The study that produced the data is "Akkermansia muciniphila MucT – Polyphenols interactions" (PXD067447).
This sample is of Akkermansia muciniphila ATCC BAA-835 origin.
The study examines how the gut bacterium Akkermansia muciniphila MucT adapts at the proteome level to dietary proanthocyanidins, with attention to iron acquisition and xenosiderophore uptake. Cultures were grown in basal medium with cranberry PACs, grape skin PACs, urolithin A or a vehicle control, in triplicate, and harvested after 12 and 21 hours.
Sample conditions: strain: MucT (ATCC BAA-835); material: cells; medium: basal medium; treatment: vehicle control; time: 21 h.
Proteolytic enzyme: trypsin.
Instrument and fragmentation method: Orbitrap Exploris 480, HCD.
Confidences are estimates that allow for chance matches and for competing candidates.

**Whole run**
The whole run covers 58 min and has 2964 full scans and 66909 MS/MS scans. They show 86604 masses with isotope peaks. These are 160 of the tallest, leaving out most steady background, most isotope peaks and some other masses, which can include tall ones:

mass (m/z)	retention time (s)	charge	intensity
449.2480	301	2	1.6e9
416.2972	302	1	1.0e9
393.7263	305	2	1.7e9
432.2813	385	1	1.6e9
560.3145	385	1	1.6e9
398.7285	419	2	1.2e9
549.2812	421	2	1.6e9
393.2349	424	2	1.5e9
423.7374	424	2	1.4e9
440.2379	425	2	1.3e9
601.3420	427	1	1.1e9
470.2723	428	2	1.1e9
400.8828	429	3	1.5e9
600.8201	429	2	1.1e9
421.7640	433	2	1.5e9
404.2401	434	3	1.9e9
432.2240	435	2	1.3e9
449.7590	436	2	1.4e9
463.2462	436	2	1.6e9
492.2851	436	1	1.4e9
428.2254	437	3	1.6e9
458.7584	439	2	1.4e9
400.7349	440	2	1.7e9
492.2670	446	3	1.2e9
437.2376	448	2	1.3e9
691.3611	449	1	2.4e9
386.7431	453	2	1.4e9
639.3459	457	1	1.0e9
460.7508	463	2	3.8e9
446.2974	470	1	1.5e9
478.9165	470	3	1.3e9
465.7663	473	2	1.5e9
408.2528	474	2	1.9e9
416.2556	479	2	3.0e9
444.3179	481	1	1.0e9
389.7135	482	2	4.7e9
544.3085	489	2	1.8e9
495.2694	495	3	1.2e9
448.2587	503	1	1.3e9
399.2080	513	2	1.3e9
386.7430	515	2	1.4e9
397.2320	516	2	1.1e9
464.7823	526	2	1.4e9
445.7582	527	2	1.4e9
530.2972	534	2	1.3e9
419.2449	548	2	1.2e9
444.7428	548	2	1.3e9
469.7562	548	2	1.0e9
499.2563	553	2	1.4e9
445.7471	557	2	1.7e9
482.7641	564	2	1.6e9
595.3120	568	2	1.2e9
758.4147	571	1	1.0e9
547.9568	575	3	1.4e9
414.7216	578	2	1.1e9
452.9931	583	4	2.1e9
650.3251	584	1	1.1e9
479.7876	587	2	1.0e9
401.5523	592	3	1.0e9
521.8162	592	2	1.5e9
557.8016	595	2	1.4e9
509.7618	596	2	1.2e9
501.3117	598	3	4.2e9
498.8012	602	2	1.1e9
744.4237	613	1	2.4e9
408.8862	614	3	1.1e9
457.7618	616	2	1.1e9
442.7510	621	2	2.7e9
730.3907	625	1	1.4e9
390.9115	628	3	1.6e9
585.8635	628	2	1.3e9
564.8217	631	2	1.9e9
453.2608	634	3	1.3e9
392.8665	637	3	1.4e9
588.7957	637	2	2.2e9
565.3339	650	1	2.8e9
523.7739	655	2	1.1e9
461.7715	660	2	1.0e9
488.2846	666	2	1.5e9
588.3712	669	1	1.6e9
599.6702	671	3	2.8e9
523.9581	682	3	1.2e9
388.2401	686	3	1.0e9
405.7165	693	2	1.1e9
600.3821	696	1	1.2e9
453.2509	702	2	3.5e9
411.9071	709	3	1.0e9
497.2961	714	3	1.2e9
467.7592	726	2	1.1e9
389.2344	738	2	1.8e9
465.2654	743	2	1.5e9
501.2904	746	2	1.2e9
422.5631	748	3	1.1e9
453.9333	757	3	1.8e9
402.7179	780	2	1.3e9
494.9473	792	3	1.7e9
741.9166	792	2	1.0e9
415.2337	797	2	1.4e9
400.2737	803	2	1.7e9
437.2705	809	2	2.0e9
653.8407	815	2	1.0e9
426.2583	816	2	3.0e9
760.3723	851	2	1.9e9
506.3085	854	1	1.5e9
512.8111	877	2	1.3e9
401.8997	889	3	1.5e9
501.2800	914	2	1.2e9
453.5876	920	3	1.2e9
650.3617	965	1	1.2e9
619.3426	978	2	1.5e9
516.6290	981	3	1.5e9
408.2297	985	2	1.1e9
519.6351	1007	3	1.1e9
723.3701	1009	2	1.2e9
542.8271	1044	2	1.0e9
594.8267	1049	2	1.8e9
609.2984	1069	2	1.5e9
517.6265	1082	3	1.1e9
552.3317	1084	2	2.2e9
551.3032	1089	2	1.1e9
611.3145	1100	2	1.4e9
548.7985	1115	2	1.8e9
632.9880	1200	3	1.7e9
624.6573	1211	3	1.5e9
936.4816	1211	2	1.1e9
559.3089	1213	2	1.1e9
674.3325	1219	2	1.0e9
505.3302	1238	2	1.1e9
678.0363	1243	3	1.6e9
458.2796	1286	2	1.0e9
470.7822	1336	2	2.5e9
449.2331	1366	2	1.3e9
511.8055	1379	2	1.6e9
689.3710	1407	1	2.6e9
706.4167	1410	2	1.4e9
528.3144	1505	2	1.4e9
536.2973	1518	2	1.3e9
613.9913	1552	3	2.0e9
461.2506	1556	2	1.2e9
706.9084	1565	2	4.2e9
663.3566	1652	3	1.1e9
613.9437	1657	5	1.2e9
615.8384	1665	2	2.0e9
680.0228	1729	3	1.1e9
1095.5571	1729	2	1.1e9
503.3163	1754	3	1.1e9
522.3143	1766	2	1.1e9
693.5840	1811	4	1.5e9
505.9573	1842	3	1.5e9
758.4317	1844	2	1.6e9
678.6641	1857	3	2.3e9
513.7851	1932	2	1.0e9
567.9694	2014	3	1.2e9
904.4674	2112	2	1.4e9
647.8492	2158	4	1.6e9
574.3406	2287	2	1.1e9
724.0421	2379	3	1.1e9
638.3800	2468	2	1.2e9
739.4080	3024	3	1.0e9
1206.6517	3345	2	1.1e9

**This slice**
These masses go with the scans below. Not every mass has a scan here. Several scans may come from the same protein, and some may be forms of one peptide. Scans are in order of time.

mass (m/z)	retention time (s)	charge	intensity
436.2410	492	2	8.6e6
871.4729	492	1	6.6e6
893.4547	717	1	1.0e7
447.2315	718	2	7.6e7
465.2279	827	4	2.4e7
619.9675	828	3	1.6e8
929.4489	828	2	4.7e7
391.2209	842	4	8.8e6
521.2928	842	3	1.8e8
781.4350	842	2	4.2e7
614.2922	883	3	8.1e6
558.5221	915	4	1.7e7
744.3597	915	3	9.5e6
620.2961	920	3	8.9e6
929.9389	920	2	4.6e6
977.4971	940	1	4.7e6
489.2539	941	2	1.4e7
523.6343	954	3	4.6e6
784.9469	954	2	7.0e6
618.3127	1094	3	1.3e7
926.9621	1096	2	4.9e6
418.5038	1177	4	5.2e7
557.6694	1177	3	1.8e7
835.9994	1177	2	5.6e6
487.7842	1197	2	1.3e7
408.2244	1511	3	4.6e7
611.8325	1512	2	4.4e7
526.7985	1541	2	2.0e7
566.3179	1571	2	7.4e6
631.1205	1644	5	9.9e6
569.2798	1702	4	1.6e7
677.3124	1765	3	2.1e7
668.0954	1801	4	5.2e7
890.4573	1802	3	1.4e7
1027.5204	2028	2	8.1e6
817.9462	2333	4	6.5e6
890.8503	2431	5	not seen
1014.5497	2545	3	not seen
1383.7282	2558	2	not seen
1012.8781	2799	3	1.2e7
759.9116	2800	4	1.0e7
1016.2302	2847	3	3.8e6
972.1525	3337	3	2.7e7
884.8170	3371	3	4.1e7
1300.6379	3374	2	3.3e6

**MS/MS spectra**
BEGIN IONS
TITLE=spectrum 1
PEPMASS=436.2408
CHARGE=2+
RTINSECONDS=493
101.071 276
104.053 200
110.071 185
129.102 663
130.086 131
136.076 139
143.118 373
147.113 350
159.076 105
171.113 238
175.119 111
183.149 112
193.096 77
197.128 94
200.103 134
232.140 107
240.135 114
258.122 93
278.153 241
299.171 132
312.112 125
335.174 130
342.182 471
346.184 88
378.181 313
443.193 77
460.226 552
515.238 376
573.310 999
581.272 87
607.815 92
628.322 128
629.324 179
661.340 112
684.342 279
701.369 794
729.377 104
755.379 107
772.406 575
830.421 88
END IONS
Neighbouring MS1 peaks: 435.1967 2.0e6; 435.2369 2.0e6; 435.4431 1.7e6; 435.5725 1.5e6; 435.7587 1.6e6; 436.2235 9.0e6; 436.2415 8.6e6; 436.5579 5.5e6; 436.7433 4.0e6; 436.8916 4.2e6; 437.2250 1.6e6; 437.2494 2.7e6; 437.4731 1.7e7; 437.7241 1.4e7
Candidate: VAQLNNGR
Chance of being right: 99%
Close rivals: -
Assignments:
101.071 imm Q
143.118 a2
171.113 b2
175.119 y1
200.103 int(AQ)
232.140 y2
299.171 b3
346.184 y3
460.226 y4
573.310 y5
684.342 y6-NH3
701.369 y6
755.379 y7-NH3
772.406 y7

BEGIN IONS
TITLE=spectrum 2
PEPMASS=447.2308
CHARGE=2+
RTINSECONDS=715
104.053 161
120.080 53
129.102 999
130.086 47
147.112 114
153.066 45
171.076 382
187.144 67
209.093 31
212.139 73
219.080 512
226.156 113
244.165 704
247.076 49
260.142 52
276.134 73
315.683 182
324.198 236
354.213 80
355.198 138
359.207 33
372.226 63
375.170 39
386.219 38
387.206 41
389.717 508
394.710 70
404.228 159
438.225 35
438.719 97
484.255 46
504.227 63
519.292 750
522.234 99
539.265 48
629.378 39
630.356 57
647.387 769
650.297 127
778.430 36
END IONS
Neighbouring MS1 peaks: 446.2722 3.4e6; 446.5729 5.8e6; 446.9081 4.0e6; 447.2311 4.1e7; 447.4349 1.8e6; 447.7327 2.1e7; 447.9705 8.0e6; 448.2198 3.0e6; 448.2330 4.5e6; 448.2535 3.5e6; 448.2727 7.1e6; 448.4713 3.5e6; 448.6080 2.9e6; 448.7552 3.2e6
Candidate: DMKFQPK
Chance of being right: 99%
Close rivals: -
Assignments:
104.053 imm M
120.080 imm F
129.102 y1-H2O
130.086 y1-NH3
147.112 y1
219.080 a2
226.156 y2-H2O
244.165 y2
247.076 b2
260.142 int(MK)
276.134 int(FQ)
315.683 y5-NH3²⁺
324.198 y5²⁺
354.213 y3-H2O
355.198 y3-NH3
372.226 y3
375.170 b3
389.717 y6²⁺
404.228 int(KFQ)
438.225 precursor-H2O²⁺
438.719 precursor-NH3²⁺
504.227 b4-H2O
519.292 y4
522.234 b4
630.356 y5-NH3
647.387 y5
650.297 b5
778.430 y6

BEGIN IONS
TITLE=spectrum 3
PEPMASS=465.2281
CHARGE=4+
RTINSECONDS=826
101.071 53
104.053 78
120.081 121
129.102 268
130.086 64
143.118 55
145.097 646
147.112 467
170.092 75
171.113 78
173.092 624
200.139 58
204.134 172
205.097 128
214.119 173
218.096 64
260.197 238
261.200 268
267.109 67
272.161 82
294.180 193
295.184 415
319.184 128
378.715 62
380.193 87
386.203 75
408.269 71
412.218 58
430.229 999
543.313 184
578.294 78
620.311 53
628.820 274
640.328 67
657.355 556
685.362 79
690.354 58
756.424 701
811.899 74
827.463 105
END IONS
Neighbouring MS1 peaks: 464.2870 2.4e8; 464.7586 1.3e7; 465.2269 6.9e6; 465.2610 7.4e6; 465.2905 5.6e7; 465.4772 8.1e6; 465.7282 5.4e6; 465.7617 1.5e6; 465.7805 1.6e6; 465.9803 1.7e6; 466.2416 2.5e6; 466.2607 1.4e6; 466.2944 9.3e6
Candidate: NMENLTNDRLHTNGTK
Chance of being right: 90%
Close rivals: -
Assignments:
104.053 imm M
129.102 y1-H2O
130.086 y1-NH3
147.112 y1
218.096 a2
578.294 y10²⁺
620.311 y11-NH3²⁺
628.820 y11²⁺
685.362 y12²⁺

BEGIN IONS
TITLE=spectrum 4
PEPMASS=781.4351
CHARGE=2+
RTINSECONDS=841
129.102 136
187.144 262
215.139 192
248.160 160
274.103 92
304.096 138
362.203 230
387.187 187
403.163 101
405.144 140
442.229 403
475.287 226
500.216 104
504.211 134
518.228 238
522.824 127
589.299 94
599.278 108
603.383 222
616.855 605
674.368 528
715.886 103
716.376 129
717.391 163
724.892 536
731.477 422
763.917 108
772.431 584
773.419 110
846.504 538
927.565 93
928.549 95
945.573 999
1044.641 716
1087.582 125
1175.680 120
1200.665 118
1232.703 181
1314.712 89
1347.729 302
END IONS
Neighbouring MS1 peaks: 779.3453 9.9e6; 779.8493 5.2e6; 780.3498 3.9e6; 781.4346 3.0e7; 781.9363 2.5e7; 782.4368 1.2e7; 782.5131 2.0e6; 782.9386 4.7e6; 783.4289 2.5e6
Candidate: LTDGMVVDKKLNTK
Chance of being right: 99%
Close rivals: -
Assignments:
129.102 y1-H2O
187.144 a2
215.139 b2
248.160 y2
274.103 int(TDG)
304.096 int(DGM)
362.203 y3
387.187 b4
403.163 int(DGMV)
405.144 int(TDGM)
475.287 y4
500.216 b5-H2O
518.228 b5
522.824 y9²⁺
603.383 y5
616.855 y11²⁺
674.368 y12²⁺
715.886 y13-H2O²⁺
724.892 y13²⁺
731.477 y6
772.431 precursor-H2O²⁺
846.504 y7
927.565 y8-H2O
928.549 y8-NH3
945.573 y8
1044.641 y9
1087.582 b10
1175.680 y10
1200.665 b11
1232.703 y11
1314.712 b12
1347.729 y12

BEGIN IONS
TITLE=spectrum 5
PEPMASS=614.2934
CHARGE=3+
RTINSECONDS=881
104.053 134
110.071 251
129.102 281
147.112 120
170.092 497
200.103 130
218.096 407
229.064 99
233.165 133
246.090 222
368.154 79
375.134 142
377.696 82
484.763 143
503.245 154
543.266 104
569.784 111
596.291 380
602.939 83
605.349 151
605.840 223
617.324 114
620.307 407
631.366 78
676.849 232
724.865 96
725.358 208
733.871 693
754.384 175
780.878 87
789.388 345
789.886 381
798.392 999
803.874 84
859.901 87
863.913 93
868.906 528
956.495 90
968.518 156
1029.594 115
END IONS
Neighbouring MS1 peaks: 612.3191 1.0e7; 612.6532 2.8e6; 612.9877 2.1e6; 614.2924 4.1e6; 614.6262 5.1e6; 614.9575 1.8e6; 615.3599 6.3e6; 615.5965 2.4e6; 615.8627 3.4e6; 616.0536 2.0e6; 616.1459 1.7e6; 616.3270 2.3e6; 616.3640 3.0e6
Compared with scan 3, this peptide measures about 17.02 Da lighter. The peaks in common include scan 3's y1. Moved by the same mass, divided by the ion's charge: that scan's y10²⁺ to 569.784, y11²⁺ to 620.307, y12²⁺ to 676.849.
Candidate: NMENLTNDRLHTN(-nh3)GTK
Chance of being right: 60%
Close rivals: NMENLTN(-nh3)DRLHTNGTK (prob. 10%)
Assignments (first sequence):
104.053 imm M
110.071 imm H
129.102 y1-H2O
147.112 y1
218.096 a2
229.064 b2-NH3
246.090 b2
375.134 b3
503.245 y5
569.784 y10²⁺
620.307 y11²⁺
676.849 y12²⁺
724.865 y13-H2O²⁺
725.358 y13-NH3²⁺
733.871 y13²⁺
789.388 y14-H2O²⁺
789.886 y14-NH3²⁺
798.392 y14²⁺
863.913 y15²⁺

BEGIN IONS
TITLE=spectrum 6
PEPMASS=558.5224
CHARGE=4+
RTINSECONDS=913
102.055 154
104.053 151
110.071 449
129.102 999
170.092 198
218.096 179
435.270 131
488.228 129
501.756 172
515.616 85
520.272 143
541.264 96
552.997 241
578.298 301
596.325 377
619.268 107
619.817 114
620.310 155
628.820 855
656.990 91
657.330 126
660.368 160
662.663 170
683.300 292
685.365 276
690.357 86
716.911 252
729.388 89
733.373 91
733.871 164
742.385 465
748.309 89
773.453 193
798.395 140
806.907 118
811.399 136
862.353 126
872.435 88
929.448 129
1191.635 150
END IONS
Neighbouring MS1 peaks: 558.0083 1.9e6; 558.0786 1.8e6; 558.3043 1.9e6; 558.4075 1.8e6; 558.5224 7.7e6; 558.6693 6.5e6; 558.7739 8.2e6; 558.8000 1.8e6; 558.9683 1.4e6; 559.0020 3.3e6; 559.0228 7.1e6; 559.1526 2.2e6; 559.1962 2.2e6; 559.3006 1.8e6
Against scan 3, this peptide measures about 373.18 Da heavier. Recurring here: that scan's y10²⁺, y11²⁺ and y12²⁺.
Candidate: NMKNMENLTNDRLHTNGTK
Chance of being right: 99%
Close rivals: -
Assignments:
102.055 imm E
104.053 imm M
110.071 imm H
129.102 y1-H2O
218.096 a2
488.228 b4
520.272 y5
578.298 y10²⁺
619.268 b5
619.817 y11-H2O²⁺
620.310 y11-NH3²⁺
628.820 y11²⁺
657.330 y6
662.663 y17³⁺
685.365 y12²⁺
733.373 y13-H2O²⁺
733.871 y13-NH3²⁺
742.385 y13²⁺
748.309 b6
798.395 y14-NH3²⁺
806.907 y14²⁺
862.353 b7
872.435 y15²⁺
929.448 y16²⁺

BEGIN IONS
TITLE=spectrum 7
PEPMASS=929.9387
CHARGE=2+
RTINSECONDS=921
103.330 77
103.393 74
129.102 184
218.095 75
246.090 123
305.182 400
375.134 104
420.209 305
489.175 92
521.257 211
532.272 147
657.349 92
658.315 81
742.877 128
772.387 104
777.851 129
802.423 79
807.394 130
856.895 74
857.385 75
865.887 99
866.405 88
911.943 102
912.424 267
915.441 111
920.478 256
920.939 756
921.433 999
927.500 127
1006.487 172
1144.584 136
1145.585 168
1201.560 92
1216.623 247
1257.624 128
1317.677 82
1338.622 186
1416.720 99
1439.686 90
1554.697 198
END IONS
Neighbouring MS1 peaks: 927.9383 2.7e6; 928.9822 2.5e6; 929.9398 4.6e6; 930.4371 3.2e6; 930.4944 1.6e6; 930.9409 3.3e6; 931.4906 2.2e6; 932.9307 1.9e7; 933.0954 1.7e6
Candidate: NMENLTNDRLHTN(deam)GTK
Chance of being right: 99%
Close rivals: -
Assignments:
129.102 y1-H2O
218.095 a2
246.090 b2
305.182 y3
375.134 b3
420.209 y4
489.175 b4
521.257 y5
658.315 y6
742.877 y13²⁺
777.851 b13²⁺
807.394 y14²⁺
856.895 b15²⁺
920.939 precursor-H2O²⁺
921.433 precursor-NH3²⁺
927.500 y8
1201.560 b10
1257.624 y11
1338.622 b11
1554.697 b13

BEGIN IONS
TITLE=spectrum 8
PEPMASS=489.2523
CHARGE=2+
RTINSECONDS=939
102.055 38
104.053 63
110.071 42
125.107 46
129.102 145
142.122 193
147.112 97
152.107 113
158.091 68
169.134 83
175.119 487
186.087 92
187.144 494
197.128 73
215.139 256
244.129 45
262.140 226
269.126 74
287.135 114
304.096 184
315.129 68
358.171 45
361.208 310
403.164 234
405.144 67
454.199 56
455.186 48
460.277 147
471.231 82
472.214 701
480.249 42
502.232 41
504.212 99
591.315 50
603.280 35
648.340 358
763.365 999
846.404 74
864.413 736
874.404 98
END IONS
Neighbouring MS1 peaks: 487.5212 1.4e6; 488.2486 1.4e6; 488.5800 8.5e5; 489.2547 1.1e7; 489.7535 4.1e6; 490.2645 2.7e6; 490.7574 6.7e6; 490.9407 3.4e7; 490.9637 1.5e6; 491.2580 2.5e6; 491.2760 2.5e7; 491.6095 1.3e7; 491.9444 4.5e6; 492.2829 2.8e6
Against scan 4, this peptide measures about 584.37 Da lighter. Recurring here: scan 4's b2. Moved by the same mass: scan 4's y6 to 147.112 (y1 here), y7 to 262.140 (y2 here), y8 to 361.208 (y3 here), y9 to 460.277 (y4 here), y10 to 591.315 (y5 here).
Candidate: LTDGMVVDK
Chance of being right: 99%
Close rivals: -
Assignments:
104.053 imm M
129.102 y1-H2O
147.112 y1
187.144 a2
197.128 b2-H2O
215.139 b2
244.129 y2-H2O
262.140 y2
304.096 int(DGM)
361.208 y3
403.164 int(DGMV)
405.144 int(TDGM)
460.277 y4
480.249 precursor-H2O²⁺
591.315 y5
648.340 y6
763.365 y7
846.404 y8-H2O
864.413 y8

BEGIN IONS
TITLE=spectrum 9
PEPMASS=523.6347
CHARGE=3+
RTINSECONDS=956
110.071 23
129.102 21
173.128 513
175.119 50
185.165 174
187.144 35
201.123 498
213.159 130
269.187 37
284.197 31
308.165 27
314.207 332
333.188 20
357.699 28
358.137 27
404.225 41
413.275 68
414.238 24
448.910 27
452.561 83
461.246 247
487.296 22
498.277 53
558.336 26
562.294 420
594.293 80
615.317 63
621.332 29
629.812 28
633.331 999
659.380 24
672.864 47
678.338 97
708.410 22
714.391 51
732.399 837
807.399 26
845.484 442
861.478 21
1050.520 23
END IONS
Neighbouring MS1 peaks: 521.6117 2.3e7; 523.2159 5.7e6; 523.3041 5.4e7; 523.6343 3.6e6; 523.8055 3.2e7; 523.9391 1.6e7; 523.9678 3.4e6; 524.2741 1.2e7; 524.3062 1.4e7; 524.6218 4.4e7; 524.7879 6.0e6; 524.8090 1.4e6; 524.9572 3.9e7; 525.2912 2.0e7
Candidate: ARAQAPITTTAQLAR
Chance of being right: 90%
Close rivals: -
Assignments:
175.119 y1
487.296 y4
498.277 b5
558.336 y5
659.380 y6
708.410 b7
861.478 y8
Probably co-isolated: SIIVATGASAR, 2+, precursor 523.30. Ions: b2 201.123, b3 314.207, y3 333.188, y4 404.225, b4 413.275, y5 461.246, y6 562.294, y7 633.331, y8 732.399, y9 845.484

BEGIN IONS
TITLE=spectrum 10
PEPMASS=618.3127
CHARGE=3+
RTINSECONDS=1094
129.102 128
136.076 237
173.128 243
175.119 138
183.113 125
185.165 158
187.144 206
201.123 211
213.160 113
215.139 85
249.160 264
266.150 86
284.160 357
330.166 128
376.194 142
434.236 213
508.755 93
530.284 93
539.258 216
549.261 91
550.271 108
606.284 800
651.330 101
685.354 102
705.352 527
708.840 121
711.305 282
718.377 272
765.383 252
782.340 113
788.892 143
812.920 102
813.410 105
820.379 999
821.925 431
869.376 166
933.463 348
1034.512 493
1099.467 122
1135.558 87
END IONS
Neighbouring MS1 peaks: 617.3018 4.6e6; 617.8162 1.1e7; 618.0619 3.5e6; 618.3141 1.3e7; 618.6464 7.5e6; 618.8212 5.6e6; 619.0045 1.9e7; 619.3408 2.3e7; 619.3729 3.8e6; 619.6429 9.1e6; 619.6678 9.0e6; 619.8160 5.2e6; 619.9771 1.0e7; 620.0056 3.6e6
Candidate: YIKLHVTESAGDYGSGR
Chance of being right: 99%
Close rivals: -
Assignments:
136.076 imm Y
175.119 y1
249.160 a2
330.166 int(VTE)
376.194 y4
539.258 y5
711.305 y7
782.340 y8
788.892 y15²⁺
869.376 y9
1099.467 y11
Probably co-isolated: VTTLDVGDATSR, 2+, precursor 617.82. Ions: b2 201.123, y4 434.236, b5 530.284, y5 549.261, y6 606.284, y7 705.352, y8 820.379, y9 933.463, y10 1034.512, y11 1135.558

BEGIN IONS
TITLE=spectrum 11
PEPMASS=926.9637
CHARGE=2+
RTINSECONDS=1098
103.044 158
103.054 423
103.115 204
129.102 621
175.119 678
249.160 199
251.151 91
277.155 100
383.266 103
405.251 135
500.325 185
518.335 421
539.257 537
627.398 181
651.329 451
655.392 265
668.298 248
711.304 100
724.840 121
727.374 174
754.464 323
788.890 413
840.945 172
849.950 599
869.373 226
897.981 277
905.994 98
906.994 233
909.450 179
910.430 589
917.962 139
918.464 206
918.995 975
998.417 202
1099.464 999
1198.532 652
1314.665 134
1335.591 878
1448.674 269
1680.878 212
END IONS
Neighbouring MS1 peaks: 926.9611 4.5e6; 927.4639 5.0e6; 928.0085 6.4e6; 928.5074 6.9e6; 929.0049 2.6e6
The same neutral mass as scan 10, at another charge and at about the same time. Shared peaks include that scan's y1, y5, y7, y9, y11 and y15²⁺.
Candidate: YIKLHVTESAGDYGSGR
Chance of being right: 99%
Close rivals: -
Assignments:
175.119 y1
249.160 a2
251.151 int(LH)
277.155 b2
405.251 b3
500.325 b4-H2O
518.335 b4
539.257 y5
627.398 a5
655.392 b5
668.298 y13²⁺
711.304 y7
724.840 y14²⁺
754.464 b6
788.890 y15²⁺
869.373 y9
917.962 precursor-H2O²⁺
918.464 precursor-H2O²⁺ iso1
998.417 y10
1099.464 y11
1198.532 y12
1314.665 b12
1335.591 y13
1448.674 y14

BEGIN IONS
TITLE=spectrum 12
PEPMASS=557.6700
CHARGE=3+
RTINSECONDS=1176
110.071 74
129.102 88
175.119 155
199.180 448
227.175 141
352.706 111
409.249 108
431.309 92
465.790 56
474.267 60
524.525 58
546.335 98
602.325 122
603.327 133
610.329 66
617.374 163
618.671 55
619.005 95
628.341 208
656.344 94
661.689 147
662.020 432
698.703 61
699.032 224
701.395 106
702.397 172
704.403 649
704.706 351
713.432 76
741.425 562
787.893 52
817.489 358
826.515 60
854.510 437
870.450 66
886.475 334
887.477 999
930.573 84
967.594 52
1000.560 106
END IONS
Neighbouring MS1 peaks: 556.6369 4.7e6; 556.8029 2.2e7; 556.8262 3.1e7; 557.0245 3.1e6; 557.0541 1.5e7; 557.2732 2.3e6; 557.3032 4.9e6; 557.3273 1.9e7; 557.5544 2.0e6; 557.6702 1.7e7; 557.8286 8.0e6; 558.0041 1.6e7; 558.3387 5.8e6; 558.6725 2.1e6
Candidate: VRVDGTLLLSADKKR
Chance of being right: 99%
Close rivals: -
Assignments:
175.119 y1
352.706 y6²⁺
409.249 y7²⁺
431.309 y3
465.790 y8²⁺
546.335 y4
610.329 b6-H2O
617.374 y5
628.341 b6
704.403 y6
713.432 a7
741.425 b7
817.489 y7
826.515 a8
854.510 b8
930.573 y8
967.594 b9
Probably co-isolated: IIGQVQAIDR, 2+, precursor 556.83. Ions: b2 227.175, y4 474.267, y5 602.325, y6 701.395, y8 886.475

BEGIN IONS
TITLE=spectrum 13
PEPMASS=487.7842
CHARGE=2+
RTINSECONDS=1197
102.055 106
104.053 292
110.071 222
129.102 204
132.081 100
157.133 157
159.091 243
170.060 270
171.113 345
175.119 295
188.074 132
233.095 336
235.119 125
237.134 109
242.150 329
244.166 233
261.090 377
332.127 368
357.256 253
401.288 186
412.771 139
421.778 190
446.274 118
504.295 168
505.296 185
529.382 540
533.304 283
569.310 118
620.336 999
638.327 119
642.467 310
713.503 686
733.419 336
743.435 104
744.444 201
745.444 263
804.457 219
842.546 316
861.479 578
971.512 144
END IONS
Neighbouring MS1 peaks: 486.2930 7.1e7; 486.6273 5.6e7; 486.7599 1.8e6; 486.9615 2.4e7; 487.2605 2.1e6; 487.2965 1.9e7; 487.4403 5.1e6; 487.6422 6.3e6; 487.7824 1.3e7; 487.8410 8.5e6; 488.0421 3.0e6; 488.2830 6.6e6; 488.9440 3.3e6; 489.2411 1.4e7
Candidate: LGALSSGLTR
Chance of being right: 99%
Close rivals: -
Assignments:
171.113 b2
175.119 y1
242.150 b3
446.274 y4
533.304 y5
620.336 y6
733.419 y7
804.457 y8
861.479 y9

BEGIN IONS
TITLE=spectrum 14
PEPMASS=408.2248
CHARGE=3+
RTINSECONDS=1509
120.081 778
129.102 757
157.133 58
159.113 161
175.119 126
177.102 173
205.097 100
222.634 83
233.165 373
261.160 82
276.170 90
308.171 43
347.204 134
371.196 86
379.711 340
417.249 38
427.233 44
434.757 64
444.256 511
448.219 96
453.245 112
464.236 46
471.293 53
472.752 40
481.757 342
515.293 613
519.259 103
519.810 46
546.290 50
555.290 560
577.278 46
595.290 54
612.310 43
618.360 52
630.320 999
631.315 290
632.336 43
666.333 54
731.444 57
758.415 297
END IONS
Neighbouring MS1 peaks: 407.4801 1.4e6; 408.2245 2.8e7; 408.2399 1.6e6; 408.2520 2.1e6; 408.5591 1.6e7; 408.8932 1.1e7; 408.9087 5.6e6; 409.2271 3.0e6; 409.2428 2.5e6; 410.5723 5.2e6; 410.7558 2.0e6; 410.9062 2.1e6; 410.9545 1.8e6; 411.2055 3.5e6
Candidate: IFGFKDAPTAR
Chance of being right: 99%
Close rivals: -
Assignments:
120.081 imm F
175.119 y1
177.102 int(FG-CO)
205.097 int(FG)
222.634 y4²⁺
233.165 a2
261.160 b2
276.170 int(FK)
347.204 y3
371.196 y7-NH3²⁺
379.711 y7²⁺
427.233 y4-NH3
444.256 y4
448.219 int(GFKD)
453.245 y8²⁺
472.752 y9-H2O²⁺
481.757 y9²⁺
515.293 y5
546.290 y10-H2O²⁺
555.290 y10²⁺
612.310 y6-H2O
630.320 y6
758.415 y7

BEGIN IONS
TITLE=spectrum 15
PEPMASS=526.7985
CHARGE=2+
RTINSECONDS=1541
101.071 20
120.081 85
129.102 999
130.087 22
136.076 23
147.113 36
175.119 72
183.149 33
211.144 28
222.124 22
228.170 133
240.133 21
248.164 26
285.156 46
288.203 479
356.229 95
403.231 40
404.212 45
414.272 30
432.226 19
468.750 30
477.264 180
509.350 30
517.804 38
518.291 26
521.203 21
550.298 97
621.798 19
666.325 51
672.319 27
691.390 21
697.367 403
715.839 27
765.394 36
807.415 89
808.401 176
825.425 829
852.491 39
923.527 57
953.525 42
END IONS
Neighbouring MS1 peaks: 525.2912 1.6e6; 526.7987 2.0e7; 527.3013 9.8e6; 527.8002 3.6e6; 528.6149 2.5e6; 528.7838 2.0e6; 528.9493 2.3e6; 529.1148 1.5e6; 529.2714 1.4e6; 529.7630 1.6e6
Candidate: VKQFFDLR
Chance of being right: 99%
Close rivals: -
Assignments:
101.071 imm Q
120.081 imm F
175.119 y1
211.144 b2-NH3
228.170 b2
288.203 y2
356.229 b3
403.231 y3
404.212 y6-H2O²⁺
468.750 y7-NH3²⁺
477.264 y7²⁺
550.298 y4
697.367 y5
765.394 b6
807.415 y6-H2O
808.401 y6-NH3
825.425 y6
953.525 y7

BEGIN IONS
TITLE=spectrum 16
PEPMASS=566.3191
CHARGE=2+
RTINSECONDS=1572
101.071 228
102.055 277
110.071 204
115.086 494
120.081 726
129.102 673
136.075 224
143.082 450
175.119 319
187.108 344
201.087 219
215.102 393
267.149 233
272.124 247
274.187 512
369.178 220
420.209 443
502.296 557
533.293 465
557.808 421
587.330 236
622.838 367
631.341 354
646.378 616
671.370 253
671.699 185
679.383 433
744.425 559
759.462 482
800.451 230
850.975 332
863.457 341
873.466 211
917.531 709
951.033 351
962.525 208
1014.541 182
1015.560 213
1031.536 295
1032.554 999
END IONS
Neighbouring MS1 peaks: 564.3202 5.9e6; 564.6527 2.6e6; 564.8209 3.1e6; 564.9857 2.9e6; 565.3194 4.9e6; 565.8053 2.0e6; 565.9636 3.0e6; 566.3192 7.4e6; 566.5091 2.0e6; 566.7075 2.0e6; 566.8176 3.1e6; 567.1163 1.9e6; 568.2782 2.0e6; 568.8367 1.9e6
Candidate: VDGTLLLSADK
Chance of being right: 99%
Close rivals: -
Assignments:
129.102 y1-H2O
187.108 a2
215.102 b2
267.149 y5²⁺
272.124 b3
420.209 y4
533.293 y5
557.808 precursor-NH3²⁺
646.378 y6
759.462 y7
917.531 y9
1014.541 y10-H2O
1032.554 y10
Probably co-isolated: VGTELEIDVR, 2+, precursor 565.80. Ions: y1 175.119, y2 274.187, y4 502.296, y5 631.341, y6 744.425, y7 873.466, y9 1031.536

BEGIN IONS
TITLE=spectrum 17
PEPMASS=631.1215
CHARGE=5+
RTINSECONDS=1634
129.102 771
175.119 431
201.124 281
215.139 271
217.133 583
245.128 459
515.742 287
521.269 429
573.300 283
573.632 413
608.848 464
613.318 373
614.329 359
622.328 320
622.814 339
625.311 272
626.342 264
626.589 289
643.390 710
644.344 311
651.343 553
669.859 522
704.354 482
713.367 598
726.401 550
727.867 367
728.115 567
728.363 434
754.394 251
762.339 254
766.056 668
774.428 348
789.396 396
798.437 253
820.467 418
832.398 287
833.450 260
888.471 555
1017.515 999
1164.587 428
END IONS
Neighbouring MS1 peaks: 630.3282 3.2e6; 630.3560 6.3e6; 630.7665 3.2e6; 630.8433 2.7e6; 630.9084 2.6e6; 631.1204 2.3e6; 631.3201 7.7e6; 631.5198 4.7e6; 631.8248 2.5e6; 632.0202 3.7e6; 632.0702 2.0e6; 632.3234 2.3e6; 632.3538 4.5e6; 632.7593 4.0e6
Candidate: SRPEIDRPEWPAPRPNPDYCFRPLSR
Chance of being right: 60%
Close rivals: -
Assignments:
175.119 y1
245.128 y2-NH3
521.269 y8²⁺
573.300 y14³⁺
573.632 y14³⁺ iso1
625.311 b10-NH3²⁺
704.354 b18³⁺

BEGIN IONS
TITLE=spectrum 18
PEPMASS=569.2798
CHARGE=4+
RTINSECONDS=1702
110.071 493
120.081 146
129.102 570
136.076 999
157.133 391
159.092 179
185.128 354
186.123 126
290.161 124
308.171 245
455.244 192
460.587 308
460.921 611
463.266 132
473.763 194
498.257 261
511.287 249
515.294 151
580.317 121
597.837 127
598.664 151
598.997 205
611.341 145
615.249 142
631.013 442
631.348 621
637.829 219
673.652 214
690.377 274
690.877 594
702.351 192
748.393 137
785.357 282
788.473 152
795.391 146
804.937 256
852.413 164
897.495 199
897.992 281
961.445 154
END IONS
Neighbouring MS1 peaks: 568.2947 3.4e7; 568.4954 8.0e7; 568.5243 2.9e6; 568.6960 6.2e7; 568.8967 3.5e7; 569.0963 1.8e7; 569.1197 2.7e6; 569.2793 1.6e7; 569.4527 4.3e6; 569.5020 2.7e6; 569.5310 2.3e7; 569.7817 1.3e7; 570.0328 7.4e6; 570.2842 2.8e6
Candidate: ALAPSMNWEDAYHTEALKAR
Chance of being right: 99%
Close rivals: -
Assignments:
110.071 imm H
136.076 imm Y
157.133 a2
159.092 imm W
185.128 b2
463.266 y8²⁺
580.317 y10²⁺
637.829 y11²⁺
673.652 y17³⁺
702.351 y12²⁺
795.391 y13²⁺
852.413 y14²⁺
961.445 y16²⁺
Probably co-isolated: GLHFNTDYPGKLDHRFVTQLHRW, 5+, precursor 568.29. Ions: b3 308.171, b4 455.244, y3 498.257, y4 611.341, b7 785.357

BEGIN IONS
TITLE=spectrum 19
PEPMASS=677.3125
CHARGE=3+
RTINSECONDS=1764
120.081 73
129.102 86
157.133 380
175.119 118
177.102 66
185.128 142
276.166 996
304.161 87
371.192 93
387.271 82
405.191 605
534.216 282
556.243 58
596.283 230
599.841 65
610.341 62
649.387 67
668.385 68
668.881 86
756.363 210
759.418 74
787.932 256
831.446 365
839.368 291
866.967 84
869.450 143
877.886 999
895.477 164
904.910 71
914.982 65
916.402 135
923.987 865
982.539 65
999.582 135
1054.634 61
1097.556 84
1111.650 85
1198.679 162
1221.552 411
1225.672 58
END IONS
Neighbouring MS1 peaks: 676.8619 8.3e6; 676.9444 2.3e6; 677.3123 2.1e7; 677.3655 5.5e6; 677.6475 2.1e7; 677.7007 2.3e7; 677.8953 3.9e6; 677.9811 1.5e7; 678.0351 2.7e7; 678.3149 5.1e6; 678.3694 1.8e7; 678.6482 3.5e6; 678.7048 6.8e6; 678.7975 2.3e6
Candidate: GFSFREDGPLDMRMDTR
Chance of being right: 90%
Close rivals: -
Assignments:
120.081 imm F
175.119 y1
177.102 a2
276.166 y2
405.191 y6²⁺
534.216 int(DMRM)
596.283 y10²⁺
839.368 b7
877.886 b15²⁺
904.910 y15-NH3²⁺
1221.552 b11

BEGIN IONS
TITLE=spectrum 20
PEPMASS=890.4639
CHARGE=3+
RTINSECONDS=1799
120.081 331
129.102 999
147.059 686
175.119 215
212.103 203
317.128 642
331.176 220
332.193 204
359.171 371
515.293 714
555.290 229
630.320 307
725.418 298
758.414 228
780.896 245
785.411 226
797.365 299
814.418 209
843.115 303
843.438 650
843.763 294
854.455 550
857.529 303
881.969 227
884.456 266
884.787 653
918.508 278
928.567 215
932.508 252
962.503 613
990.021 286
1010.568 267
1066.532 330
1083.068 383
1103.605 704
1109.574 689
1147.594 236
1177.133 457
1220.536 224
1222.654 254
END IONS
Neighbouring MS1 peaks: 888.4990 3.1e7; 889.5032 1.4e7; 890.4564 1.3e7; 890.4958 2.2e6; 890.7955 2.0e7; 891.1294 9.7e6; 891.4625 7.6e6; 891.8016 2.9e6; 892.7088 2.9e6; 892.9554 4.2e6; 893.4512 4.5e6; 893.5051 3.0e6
Against scan 14, this peptide measures about 1446.72 Da heavier. The peaks in common include scan 14's y1, y5, y6, y7 and y10²⁺.
Candidate: AGTFQWDKNGDVKIFGFKDAPTAR
Chance of being right: 90%
Close rivals: -
Assignments:
120.081 imm F
175.119 y1
212.103 b3-H2O
359.171 b4-H2O
515.293 y5
555.290 y10²⁺
630.320 y6
725.418 y13²⁺
758.414 y7
780.896 b14²⁺
884.456 precursor-H2O³⁺
884.787 precursor-NH3³⁺
932.508 y17²⁺
962.503 y9
990.021 y18²⁺
1083.068 y19²⁺
1109.574 y10
1220.536 b11
1222.654 y11

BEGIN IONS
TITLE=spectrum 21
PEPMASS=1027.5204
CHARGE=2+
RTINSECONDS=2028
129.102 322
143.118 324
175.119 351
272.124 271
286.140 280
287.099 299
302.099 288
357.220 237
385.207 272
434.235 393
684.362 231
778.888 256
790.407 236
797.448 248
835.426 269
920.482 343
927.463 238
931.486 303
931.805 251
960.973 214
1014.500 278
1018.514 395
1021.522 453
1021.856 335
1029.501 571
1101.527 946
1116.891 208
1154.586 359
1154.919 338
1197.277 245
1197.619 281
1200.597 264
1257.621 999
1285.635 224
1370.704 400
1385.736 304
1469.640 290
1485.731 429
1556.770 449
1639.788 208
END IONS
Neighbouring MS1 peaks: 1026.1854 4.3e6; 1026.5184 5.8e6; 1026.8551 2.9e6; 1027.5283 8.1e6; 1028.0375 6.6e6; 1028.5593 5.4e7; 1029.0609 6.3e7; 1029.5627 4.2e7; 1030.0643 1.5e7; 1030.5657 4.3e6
Candidate: VDGLLADLGVSSHQLDTASR
Chance of being right: 90%
Close rivals: -
Assignments:
175.119 y1
272.124 b3
286.140 int(DGL)
385.207 b4
434.235 y4
684.362 b7
778.888 y15²⁺
790.407 y7
797.448 b8
835.426 y16²⁺
920.482 y18²⁺
927.463 y8
1014.500 y9
1018.514 precursor-H2O²⁺
1101.527 y10
1200.597 y11
1257.621 y12
1370.704 y13
1485.731 y14
1556.770 y15

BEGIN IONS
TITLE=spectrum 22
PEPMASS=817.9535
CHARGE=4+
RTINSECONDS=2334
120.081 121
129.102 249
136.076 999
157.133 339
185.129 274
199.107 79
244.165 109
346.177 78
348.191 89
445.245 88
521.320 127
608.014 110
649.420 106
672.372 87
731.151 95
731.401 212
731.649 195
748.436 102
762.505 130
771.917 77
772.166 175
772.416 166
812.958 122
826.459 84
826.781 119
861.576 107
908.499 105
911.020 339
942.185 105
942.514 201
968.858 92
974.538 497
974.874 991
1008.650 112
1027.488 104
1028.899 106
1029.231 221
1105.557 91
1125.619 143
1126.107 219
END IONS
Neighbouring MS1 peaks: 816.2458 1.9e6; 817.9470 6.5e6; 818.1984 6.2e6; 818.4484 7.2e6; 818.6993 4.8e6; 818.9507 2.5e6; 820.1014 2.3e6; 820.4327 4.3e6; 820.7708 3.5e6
Candidate: ALYPTFVNIGDKEPVEGTSELFVLKFKAR
Chance of being right: 90%
Close rivals: -
Assignments:
120.081 imm F
136.076 imm Y
157.133 a2
185.129 b2
199.107 int(PT)
346.177 int(PTF)
348.191 b3
445.245 b4
521.320 y4
649.420 y5
672.372 int(PTFVNI)
731.151 y26⁴⁺
731.401 y26⁴⁺ iso1
731.649 y26⁴⁺ iso2
748.436 y13²⁺
762.505 y6
771.917 y27⁴⁺
772.166 y27⁴⁺ iso1
772.416 y27⁴⁺ iso2
812.958 y14²⁺
826.459 y22³⁺
861.576 y7
908.499 y24³⁺
911.020 y16²⁺
942.185 y25³⁺
942.514 y25³⁺ iso1
974.538 y26³⁺
974.874 y26³⁺ iso1
1008.650 y8
1028.899 y27³⁺
1029.231 y27³⁺ iso1
1125.619 y20²⁺

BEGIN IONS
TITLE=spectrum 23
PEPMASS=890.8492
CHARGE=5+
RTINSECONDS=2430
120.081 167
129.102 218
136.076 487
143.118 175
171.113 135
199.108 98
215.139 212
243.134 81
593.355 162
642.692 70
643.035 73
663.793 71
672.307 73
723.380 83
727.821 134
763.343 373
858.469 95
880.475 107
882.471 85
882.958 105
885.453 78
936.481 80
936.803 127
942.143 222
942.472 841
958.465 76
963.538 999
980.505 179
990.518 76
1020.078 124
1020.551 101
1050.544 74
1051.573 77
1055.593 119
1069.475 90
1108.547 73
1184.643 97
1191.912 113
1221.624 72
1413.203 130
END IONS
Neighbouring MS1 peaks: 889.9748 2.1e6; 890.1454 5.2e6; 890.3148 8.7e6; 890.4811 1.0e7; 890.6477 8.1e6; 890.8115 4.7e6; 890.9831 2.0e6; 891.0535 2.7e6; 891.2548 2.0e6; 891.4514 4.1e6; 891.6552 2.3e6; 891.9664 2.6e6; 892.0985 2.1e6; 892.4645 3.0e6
Candidate: EIYVFKVPGTESYLPGDINNDGKIDRNDLTSYINYTGLR
Chance of being right: 60%
Close rivals: -
Assignments:
120.081 imm F
136.076 imm Y
215.139 a2
243.134 b2
723.380 y6
942.143 y25³⁺
1221.624 y21²⁺

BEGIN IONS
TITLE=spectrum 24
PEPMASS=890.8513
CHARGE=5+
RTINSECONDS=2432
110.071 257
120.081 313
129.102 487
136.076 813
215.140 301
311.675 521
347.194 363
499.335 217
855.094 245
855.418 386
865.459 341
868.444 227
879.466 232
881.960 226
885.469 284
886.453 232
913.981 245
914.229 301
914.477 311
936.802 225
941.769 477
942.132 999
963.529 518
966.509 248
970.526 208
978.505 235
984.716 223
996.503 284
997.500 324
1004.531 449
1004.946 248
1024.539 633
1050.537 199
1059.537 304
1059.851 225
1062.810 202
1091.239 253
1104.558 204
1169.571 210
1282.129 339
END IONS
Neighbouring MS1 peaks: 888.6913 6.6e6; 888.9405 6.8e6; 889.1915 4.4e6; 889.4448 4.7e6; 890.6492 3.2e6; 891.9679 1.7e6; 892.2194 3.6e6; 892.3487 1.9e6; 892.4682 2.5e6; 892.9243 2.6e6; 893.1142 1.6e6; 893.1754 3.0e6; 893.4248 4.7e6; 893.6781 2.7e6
Candidate: EIYVFKVPGTESYLPGDINNDGKIDRNDLTSYINYTGLR
Chance of being right: 60%
Close rivals: -
Assignments:
120.081 imm F
136.076 imm Y
215.140 a2
881.960 b16-H2O²⁺
942.132 y25³⁺
996.503 b18-NH3²⁺

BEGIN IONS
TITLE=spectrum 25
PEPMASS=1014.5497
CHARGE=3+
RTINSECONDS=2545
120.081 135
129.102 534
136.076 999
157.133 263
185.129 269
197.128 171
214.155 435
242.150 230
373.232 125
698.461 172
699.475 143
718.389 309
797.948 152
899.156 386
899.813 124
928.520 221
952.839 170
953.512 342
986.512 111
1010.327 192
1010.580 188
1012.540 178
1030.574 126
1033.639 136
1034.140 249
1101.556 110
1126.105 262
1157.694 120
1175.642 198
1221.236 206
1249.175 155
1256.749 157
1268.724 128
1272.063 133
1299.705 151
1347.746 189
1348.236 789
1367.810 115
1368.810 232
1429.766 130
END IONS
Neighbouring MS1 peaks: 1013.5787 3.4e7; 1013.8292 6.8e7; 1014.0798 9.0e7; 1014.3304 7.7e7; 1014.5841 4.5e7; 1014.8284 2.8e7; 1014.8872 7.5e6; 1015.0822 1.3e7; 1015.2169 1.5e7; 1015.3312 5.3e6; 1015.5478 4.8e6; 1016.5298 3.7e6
Candidate: ALYPTFVNIGDKEPVEGTSELFVLKFK
Chance of being right: 60%
Close rivals: -
Assignments:
120.081 imm F
129.102 y1-H2O
136.076 imm Y
157.133 a2
185.129 b2
1268.724 y11
1347.746 y24²⁺

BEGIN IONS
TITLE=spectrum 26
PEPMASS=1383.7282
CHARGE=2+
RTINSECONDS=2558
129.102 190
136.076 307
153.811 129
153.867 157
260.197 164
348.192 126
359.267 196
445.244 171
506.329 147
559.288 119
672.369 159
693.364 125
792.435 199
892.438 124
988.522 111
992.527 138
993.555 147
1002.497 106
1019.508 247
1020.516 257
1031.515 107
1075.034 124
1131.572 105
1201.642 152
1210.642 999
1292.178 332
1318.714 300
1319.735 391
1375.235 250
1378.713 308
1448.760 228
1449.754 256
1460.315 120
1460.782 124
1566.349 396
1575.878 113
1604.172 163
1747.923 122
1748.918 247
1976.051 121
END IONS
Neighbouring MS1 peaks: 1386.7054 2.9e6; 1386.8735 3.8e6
Candidate: ALYPTFVNIGDKEPVEGTSELFVLK
Chance of being right: 90%
Close rivals: -
Assignments:
129.102 y1-H2O
136.076 imm Y
260.197 y2
348.192 b3
359.267 y3
445.244 b4
506.329 y4
559.288 int(PTFVN)
672.369 int(PTFVNI)
693.364 b6
792.435 b7
993.555 y9
1201.642 y22-NH3²⁺
1318.714 y12
1375.235 precursor-NH3²⁺
1448.760 b13
1449.754 b13 iso1
1575.878 y14
1747.923 y16
1748.918 y16 iso1

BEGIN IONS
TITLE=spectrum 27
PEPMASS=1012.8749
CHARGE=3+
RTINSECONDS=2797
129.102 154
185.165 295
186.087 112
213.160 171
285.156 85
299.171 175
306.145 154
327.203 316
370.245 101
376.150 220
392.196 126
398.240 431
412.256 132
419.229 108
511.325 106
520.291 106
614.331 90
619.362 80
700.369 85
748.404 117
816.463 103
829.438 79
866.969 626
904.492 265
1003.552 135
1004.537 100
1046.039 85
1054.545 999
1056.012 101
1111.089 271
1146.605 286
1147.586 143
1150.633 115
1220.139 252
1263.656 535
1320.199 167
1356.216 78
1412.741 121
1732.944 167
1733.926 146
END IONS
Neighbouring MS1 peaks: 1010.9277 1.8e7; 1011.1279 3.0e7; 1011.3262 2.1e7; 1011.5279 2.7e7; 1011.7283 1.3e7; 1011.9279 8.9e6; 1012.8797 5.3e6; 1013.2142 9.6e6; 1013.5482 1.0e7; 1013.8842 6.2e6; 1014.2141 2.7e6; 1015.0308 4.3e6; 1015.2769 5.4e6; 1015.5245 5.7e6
Candidate: LVNALSFALPYDPKDLEFVGVEVKNMK
Chance of being right: 99%
Close rivals: -
Assignments:
129.102 y1-H2O
185.165 a2
186.087 int(NA)
213.160 b2
285.156 int(VNA)
299.171 int(NAL)
306.145 int(SFA)
327.203 b3
370.245 a4
376.150 int(PYD)
392.196 y3
398.240 b4
419.229 int(ALSF)
511.325 b5
520.291 y4
619.362 y5
748.404 y6
816.463 b8
866.969 y15²⁺
904.492 y8
1003.552 y9
1046.039 y18-NH3²⁺
1054.545 y18²⁺
1111.089 y19²⁺
1146.605 y20²⁺
1150.633 y10
1220.139 y21²⁺
1263.656 y22²⁺
1320.199 y23²⁺
1412.741 y25²⁺
1732.944 y15

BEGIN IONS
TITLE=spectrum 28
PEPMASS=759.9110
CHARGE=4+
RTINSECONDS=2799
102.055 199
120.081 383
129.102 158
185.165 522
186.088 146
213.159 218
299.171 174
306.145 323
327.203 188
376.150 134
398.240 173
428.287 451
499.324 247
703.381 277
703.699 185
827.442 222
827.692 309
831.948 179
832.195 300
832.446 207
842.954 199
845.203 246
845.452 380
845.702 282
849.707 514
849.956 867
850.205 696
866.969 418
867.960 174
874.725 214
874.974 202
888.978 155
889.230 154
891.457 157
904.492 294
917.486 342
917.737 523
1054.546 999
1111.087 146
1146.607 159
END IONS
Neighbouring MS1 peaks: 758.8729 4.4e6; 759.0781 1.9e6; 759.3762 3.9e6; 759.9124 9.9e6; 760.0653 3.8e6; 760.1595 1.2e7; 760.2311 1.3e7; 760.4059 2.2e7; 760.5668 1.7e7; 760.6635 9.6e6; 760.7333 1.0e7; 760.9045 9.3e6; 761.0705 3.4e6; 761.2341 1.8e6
The same neutral mass as scan 27, at another charge and at about the same time. Recurring here: that scan's b2, b3, b4, y8, y15²⁺, y18²⁺, y19²⁺ and y20²⁺.
Candidate: LVNALSFALPYDPKDLEFVGVEVKNMK
Chance of being right: 90%
Close rivals: -
Assignments:
102.055 imm E
120.081 imm F
129.102 y1-H2O
185.165 a2
213.159 b2
299.171 int(NAL)
306.145 int(SFA)
327.203 b3
376.150 int(PYD)
398.240 b4
866.969 y15²⁺
904.492 y8
1054.546 y18²⁺
1111.087 y19²⁺
1146.607 y20²⁺

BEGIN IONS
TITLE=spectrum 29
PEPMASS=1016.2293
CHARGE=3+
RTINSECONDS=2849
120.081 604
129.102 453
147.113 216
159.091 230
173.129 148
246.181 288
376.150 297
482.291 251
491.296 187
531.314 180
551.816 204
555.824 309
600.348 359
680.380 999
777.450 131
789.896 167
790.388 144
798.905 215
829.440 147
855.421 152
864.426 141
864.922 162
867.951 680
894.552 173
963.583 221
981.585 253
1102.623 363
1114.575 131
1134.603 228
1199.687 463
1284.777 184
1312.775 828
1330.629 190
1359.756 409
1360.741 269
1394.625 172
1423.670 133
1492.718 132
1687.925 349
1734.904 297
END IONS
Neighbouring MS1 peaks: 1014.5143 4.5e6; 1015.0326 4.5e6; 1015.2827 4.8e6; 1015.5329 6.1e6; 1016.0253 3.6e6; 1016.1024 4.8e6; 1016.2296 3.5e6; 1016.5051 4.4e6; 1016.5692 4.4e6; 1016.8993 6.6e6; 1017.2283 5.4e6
Candidate: NLRLVNALSFALPYDPKDLEFVGVEVK
Chance of being right: 90%
Close rivals: -
Assignments:
120.081 imm F
129.102 y1-H2O
147.113 y1
246.181 y2
376.150 int(PYD)
482.291 b9-H2O²⁺
491.296 b9²⁺
531.314 y5
555.824 b10-H2O²⁺
600.348 b11²⁺
680.380 y12²⁺
777.450 y7
867.951 y15²⁺
894.552 b8
981.585 b9
1134.603 y10
1199.687 b11
1284.777 a12
1312.775 b12
1359.756 y12
1687.925 b15
1734.904 y15

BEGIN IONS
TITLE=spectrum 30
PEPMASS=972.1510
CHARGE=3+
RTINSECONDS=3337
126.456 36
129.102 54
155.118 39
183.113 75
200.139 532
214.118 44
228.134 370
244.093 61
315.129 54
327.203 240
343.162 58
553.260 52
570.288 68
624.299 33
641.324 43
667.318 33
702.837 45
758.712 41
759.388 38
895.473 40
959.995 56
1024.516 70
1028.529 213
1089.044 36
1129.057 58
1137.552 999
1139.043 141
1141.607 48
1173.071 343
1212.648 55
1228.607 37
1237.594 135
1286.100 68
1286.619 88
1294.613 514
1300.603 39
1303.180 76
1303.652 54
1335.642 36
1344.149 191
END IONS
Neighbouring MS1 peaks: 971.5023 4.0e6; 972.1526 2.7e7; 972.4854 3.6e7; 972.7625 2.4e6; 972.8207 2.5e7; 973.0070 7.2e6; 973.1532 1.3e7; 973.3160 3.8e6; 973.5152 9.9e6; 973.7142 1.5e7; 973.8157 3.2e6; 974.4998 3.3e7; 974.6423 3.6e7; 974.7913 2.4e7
Candidate: NLVNEAPEEEIANILWQFGEERASR
Chance of being right: 90%
Close rivals: -
Assignments:
200.139 a2
214.118 int(VN)
228.134 b2
244.093 int(NE)
315.129 int(NEA)
327.203 b3
343.162 int(VNE)
553.260 b5-NH3
570.288 b5
624.299 b6-NH3
641.324 b6
895.473 y15²⁺
959.995 y16²⁺
1024.516 y17²⁺
1089.044 y18²⁺
1129.057 y19-NH3²⁺
1137.552 y19²⁺
1173.071 y20²⁺
1228.607 y21-H2O²⁺
1237.594 y21²⁺
1286.100 y22-NH3²⁺
1294.613 y22²⁺
1335.642 y23-NH3²⁺
1344.149 y23²⁺

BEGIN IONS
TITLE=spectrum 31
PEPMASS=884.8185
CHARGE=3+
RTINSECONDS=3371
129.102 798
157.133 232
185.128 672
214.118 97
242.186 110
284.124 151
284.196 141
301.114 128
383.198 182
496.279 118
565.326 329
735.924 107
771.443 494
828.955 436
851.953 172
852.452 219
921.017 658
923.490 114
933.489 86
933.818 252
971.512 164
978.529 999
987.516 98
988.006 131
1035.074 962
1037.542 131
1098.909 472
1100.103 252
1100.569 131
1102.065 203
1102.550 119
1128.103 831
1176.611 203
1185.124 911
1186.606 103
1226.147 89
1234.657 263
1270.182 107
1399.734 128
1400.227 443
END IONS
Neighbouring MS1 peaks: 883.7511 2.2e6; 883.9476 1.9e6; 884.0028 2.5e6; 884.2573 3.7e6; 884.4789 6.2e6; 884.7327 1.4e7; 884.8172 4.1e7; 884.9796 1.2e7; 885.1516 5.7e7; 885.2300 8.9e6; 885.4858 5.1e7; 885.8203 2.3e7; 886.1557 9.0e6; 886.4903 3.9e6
Candidate: IAVNGELDALDALLDSSVRLLGQGGR
Chance of being right: 90%
Close rivals: -
Assignments:
157.133 a2
185.128 b2
214.118 int(VN)
284.196 b3
301.114 int(NGE)
565.326 y11²⁺
735.924 y14²⁺
771.443 y15²⁺
828.955 y16²⁺
921.017 y18²⁺
978.529 y19²⁺
1035.074 y20²⁺
1128.103 y22²⁺
1176.611 y23-NH3²⁺
1185.124 y23²⁺
1226.147 y24-NH3²⁺
1234.657 y24²⁺
1270.182 y25²⁺

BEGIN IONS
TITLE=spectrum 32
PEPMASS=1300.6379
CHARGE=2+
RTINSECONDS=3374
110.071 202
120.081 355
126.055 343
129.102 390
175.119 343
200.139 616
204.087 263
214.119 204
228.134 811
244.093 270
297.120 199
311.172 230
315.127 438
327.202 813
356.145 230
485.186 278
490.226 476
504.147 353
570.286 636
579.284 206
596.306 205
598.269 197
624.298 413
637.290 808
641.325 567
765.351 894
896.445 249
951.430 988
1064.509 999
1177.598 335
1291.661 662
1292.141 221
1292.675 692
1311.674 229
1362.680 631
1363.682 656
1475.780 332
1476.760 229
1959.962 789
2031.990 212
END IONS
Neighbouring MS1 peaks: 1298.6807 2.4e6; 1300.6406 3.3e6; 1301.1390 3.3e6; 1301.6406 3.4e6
Against scan 30, the neutral mass is about 314.17 Da lighter. The peaks in common include scan 30's b2, b3, b5 and b6.
Candidate: NLVNEAPEEEIANILWQFGEER
Chance of being right: 99%
Close rivals: -
Assignments:
120.081 imm F
175.119 y1
200.139 a2
214.119 int(VN)
228.134 b2
244.093 int(NE)
297.120 int(NEA-H2O)
315.127 int(NEA)
327.202 b3
356.145 int(PEE)
485.186 int(PEEE)
490.226 y4
570.286 b5
598.269 int(PEEEI)
624.298 b6-NH3
637.290 y5
641.325 b6
765.351 y6
951.430 y7
1064.509 y8
1177.598 y9
1291.661 y10
1292.675 y10 iso1
1362.680 y11
1363.682 y11 iso1
1475.780 y12
1959.962 y16

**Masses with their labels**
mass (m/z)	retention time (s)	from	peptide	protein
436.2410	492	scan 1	VAQLNNGR	DNA-directed RNA polymerase, omega subunit (B2ULL0)
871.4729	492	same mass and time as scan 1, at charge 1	VAQLNNGR	DNA-directed RNA polymerase, omega subunit (B2ULL0)
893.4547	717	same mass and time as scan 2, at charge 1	DMKFQPK	Glycoside hydrolase family 31 (B2UQU9)
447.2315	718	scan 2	DMKFQPK	Glycoside hydrolase family 31 (B2UQU9)
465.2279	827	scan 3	NMENLTNDRLHTNGTK	Glycoside hydrolase family 31 (B2UQU9)
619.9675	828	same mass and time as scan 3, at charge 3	NMENLTNDRLHTNGTK	Glycoside hydrolase family 31 (B2UQU9)
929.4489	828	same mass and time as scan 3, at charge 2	NMENLTNDRLHTNGTK	Glycoside hydrolase family 31 (B2UQU9)
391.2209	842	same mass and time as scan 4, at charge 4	LTDGMVVDKKLNTK	Glycoside hydrolase family 31 (B2UQU9)
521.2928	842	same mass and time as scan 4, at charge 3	LTDGMVVDKKLNTK	Glycoside hydrolase family 31 (B2UQU9)
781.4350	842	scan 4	LTDGMVVDKKLNTK	Glycoside hydrolase family 31 (B2UQU9)
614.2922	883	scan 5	NMENLTNDRLHTN(-nh3)GTK (uncertain)	Glycoside hydrolase family 31 (B2UQU9), if the peptide is right
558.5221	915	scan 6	NMKNMENLTNDRLHTNGTK	Glycoside hydrolase family 31 (B2UQU9)
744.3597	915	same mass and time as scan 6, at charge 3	NMKNMENLTNDRLHTNGTK	Glycoside hydrolase family 31 (B2UQU9)
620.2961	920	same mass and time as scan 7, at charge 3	NMENLTNDRLHTN(deam)GTK	Glycoside hydrolase family 31 (B2UQU9)
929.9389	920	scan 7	NMENLTNDRLHTN(deam)GTK	Glycoside hydrolase family 31 (B2UQU9)
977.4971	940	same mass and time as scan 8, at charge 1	LTDGMVVDK	Glycoside hydrolase family 31 (B2UQU9)
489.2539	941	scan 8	LTDGMVVDK	Glycoside hydrolase family 31 (B2UQU9)
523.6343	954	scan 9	ARAQAPITTTAQLAR	rsmH
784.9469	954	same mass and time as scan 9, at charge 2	ARAQAPITTTAQLAR	rsmH
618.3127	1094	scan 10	YIKLHVTESAGDYGSGR	Glycoside hydrolase family 31 (B2UQU9)
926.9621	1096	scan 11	YIKLHVTESAGDYGSGR	Glycoside hydrolase family 31 (B2UQU9)
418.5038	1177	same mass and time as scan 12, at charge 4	VRVDGTLLLSADKKR	Glycoside hydrolase family 31 (B2UQU9)
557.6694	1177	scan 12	VRVDGTLLLSADKKR	Glycoside hydrolase family 31 (B2UQU9)
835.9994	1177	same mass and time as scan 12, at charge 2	VRVDGTLLLSADKKR	Glycoside hydrolase family 31 (B2UQU9)
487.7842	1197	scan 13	LGALSSGLTR	rsmH
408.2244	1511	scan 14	IFGFKDAPTAR	Glycoside hydrolase family 31 (B2UQU9)
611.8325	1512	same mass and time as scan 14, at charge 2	IFGFKDAPTAR	Glycoside hydrolase family 31 (B2UQU9)
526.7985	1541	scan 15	VKQFFDLR	rsmH
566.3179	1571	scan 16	VDGTLLLSADK	Glycoside hydrolase family 31 (B2UQU9)
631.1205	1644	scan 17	SRPEIDRPEWPAPRPNPDYCFRPLSR (uncertain)	rsmH, if the peptide is right
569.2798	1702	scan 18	ALAPSMNWEDAYHTEALKAR	rsmH
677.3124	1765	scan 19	GFSFREDGPLDMRMDTR	rsmH
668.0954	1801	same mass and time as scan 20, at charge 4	AGTFQWDKNGDVKIFGFKDAPTAR	Glycoside hydrolase family 31 (B2UQU9)
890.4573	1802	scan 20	AGTFQWDKNGDVKIFGFKDAPTAR	Glycoside hydrolase family 31 (B2UQU9)
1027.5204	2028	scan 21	VDGLLADLGVSSHQLDTASR	rsmH
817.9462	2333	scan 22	ALYPTFVNIGDKEPVEGTSELFVLKFKAR	Glycoside hydrolase family 31 (B2UQU9)
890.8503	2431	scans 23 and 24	EIYVFKVPGTESYLPGDINNDGKIDRNDLTSYINYTGLR (uncertain)	Glycoside hydrolase family 31 (B2UQU9), if the peptide is right
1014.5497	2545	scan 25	ALYPTFVNIGDKEPVEGTSELFVLKFK (uncertain)	Glycoside hydrolase family 31 (B2UQU9), if the peptide is right
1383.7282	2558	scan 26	ALYPTFVNIGDKEPVEGTSELFVLK	Glycoside hydrolase family 31 (B2UQU9)
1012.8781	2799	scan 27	LVNALSFALPYDPKDLEFVGVEVKNMK	Glycoside hydrolase family 31 (B2UQU9)
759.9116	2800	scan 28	LVNALSFALPYDPKDLEFVGVEVKNMK	Glycoside hydrolase family 31 (B2UQU9)
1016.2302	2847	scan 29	NLRLVNALSFALPYDPKDLEFVGVEVK	Glycoside hydrolase family 31 (B2UQU9)
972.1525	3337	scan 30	NLVNEAPEEEIANILWQFGEERASR	rsmH
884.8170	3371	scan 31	IAVNGELDALDALLDSSVRLLGQGGR	rsmH
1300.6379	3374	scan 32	NLVNEAPEEEIANILWQFGEER	rsmH

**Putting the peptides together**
- Scans 2, 3, 4, 6, 7, 8, 10, 11, 12, 14, 16, 20, 22, 26, 27, 28 and 29: 14 peptides of Glycoside hydrolase family 31 (Amuc_1008, B2UQU9). These scans cover residues 1034-1074, 1184-1198, 1213-1287 and 1289-1309 of its 1311 residues. Scans 5, 23, 24 and 25 may belong here too.
- Scans 9, 13, 15, 18, 19, 21, 30, 31 and 32: 9 peptides of Ribosomal RNA small subunit methyltransferase H (rsmH, B2UPL0). These scans cover residues 86-95, 164-183, 306-342, 349-373, 382-396, 420-445 and 459-466 of its 520 residues. Scan 17 may belong here too.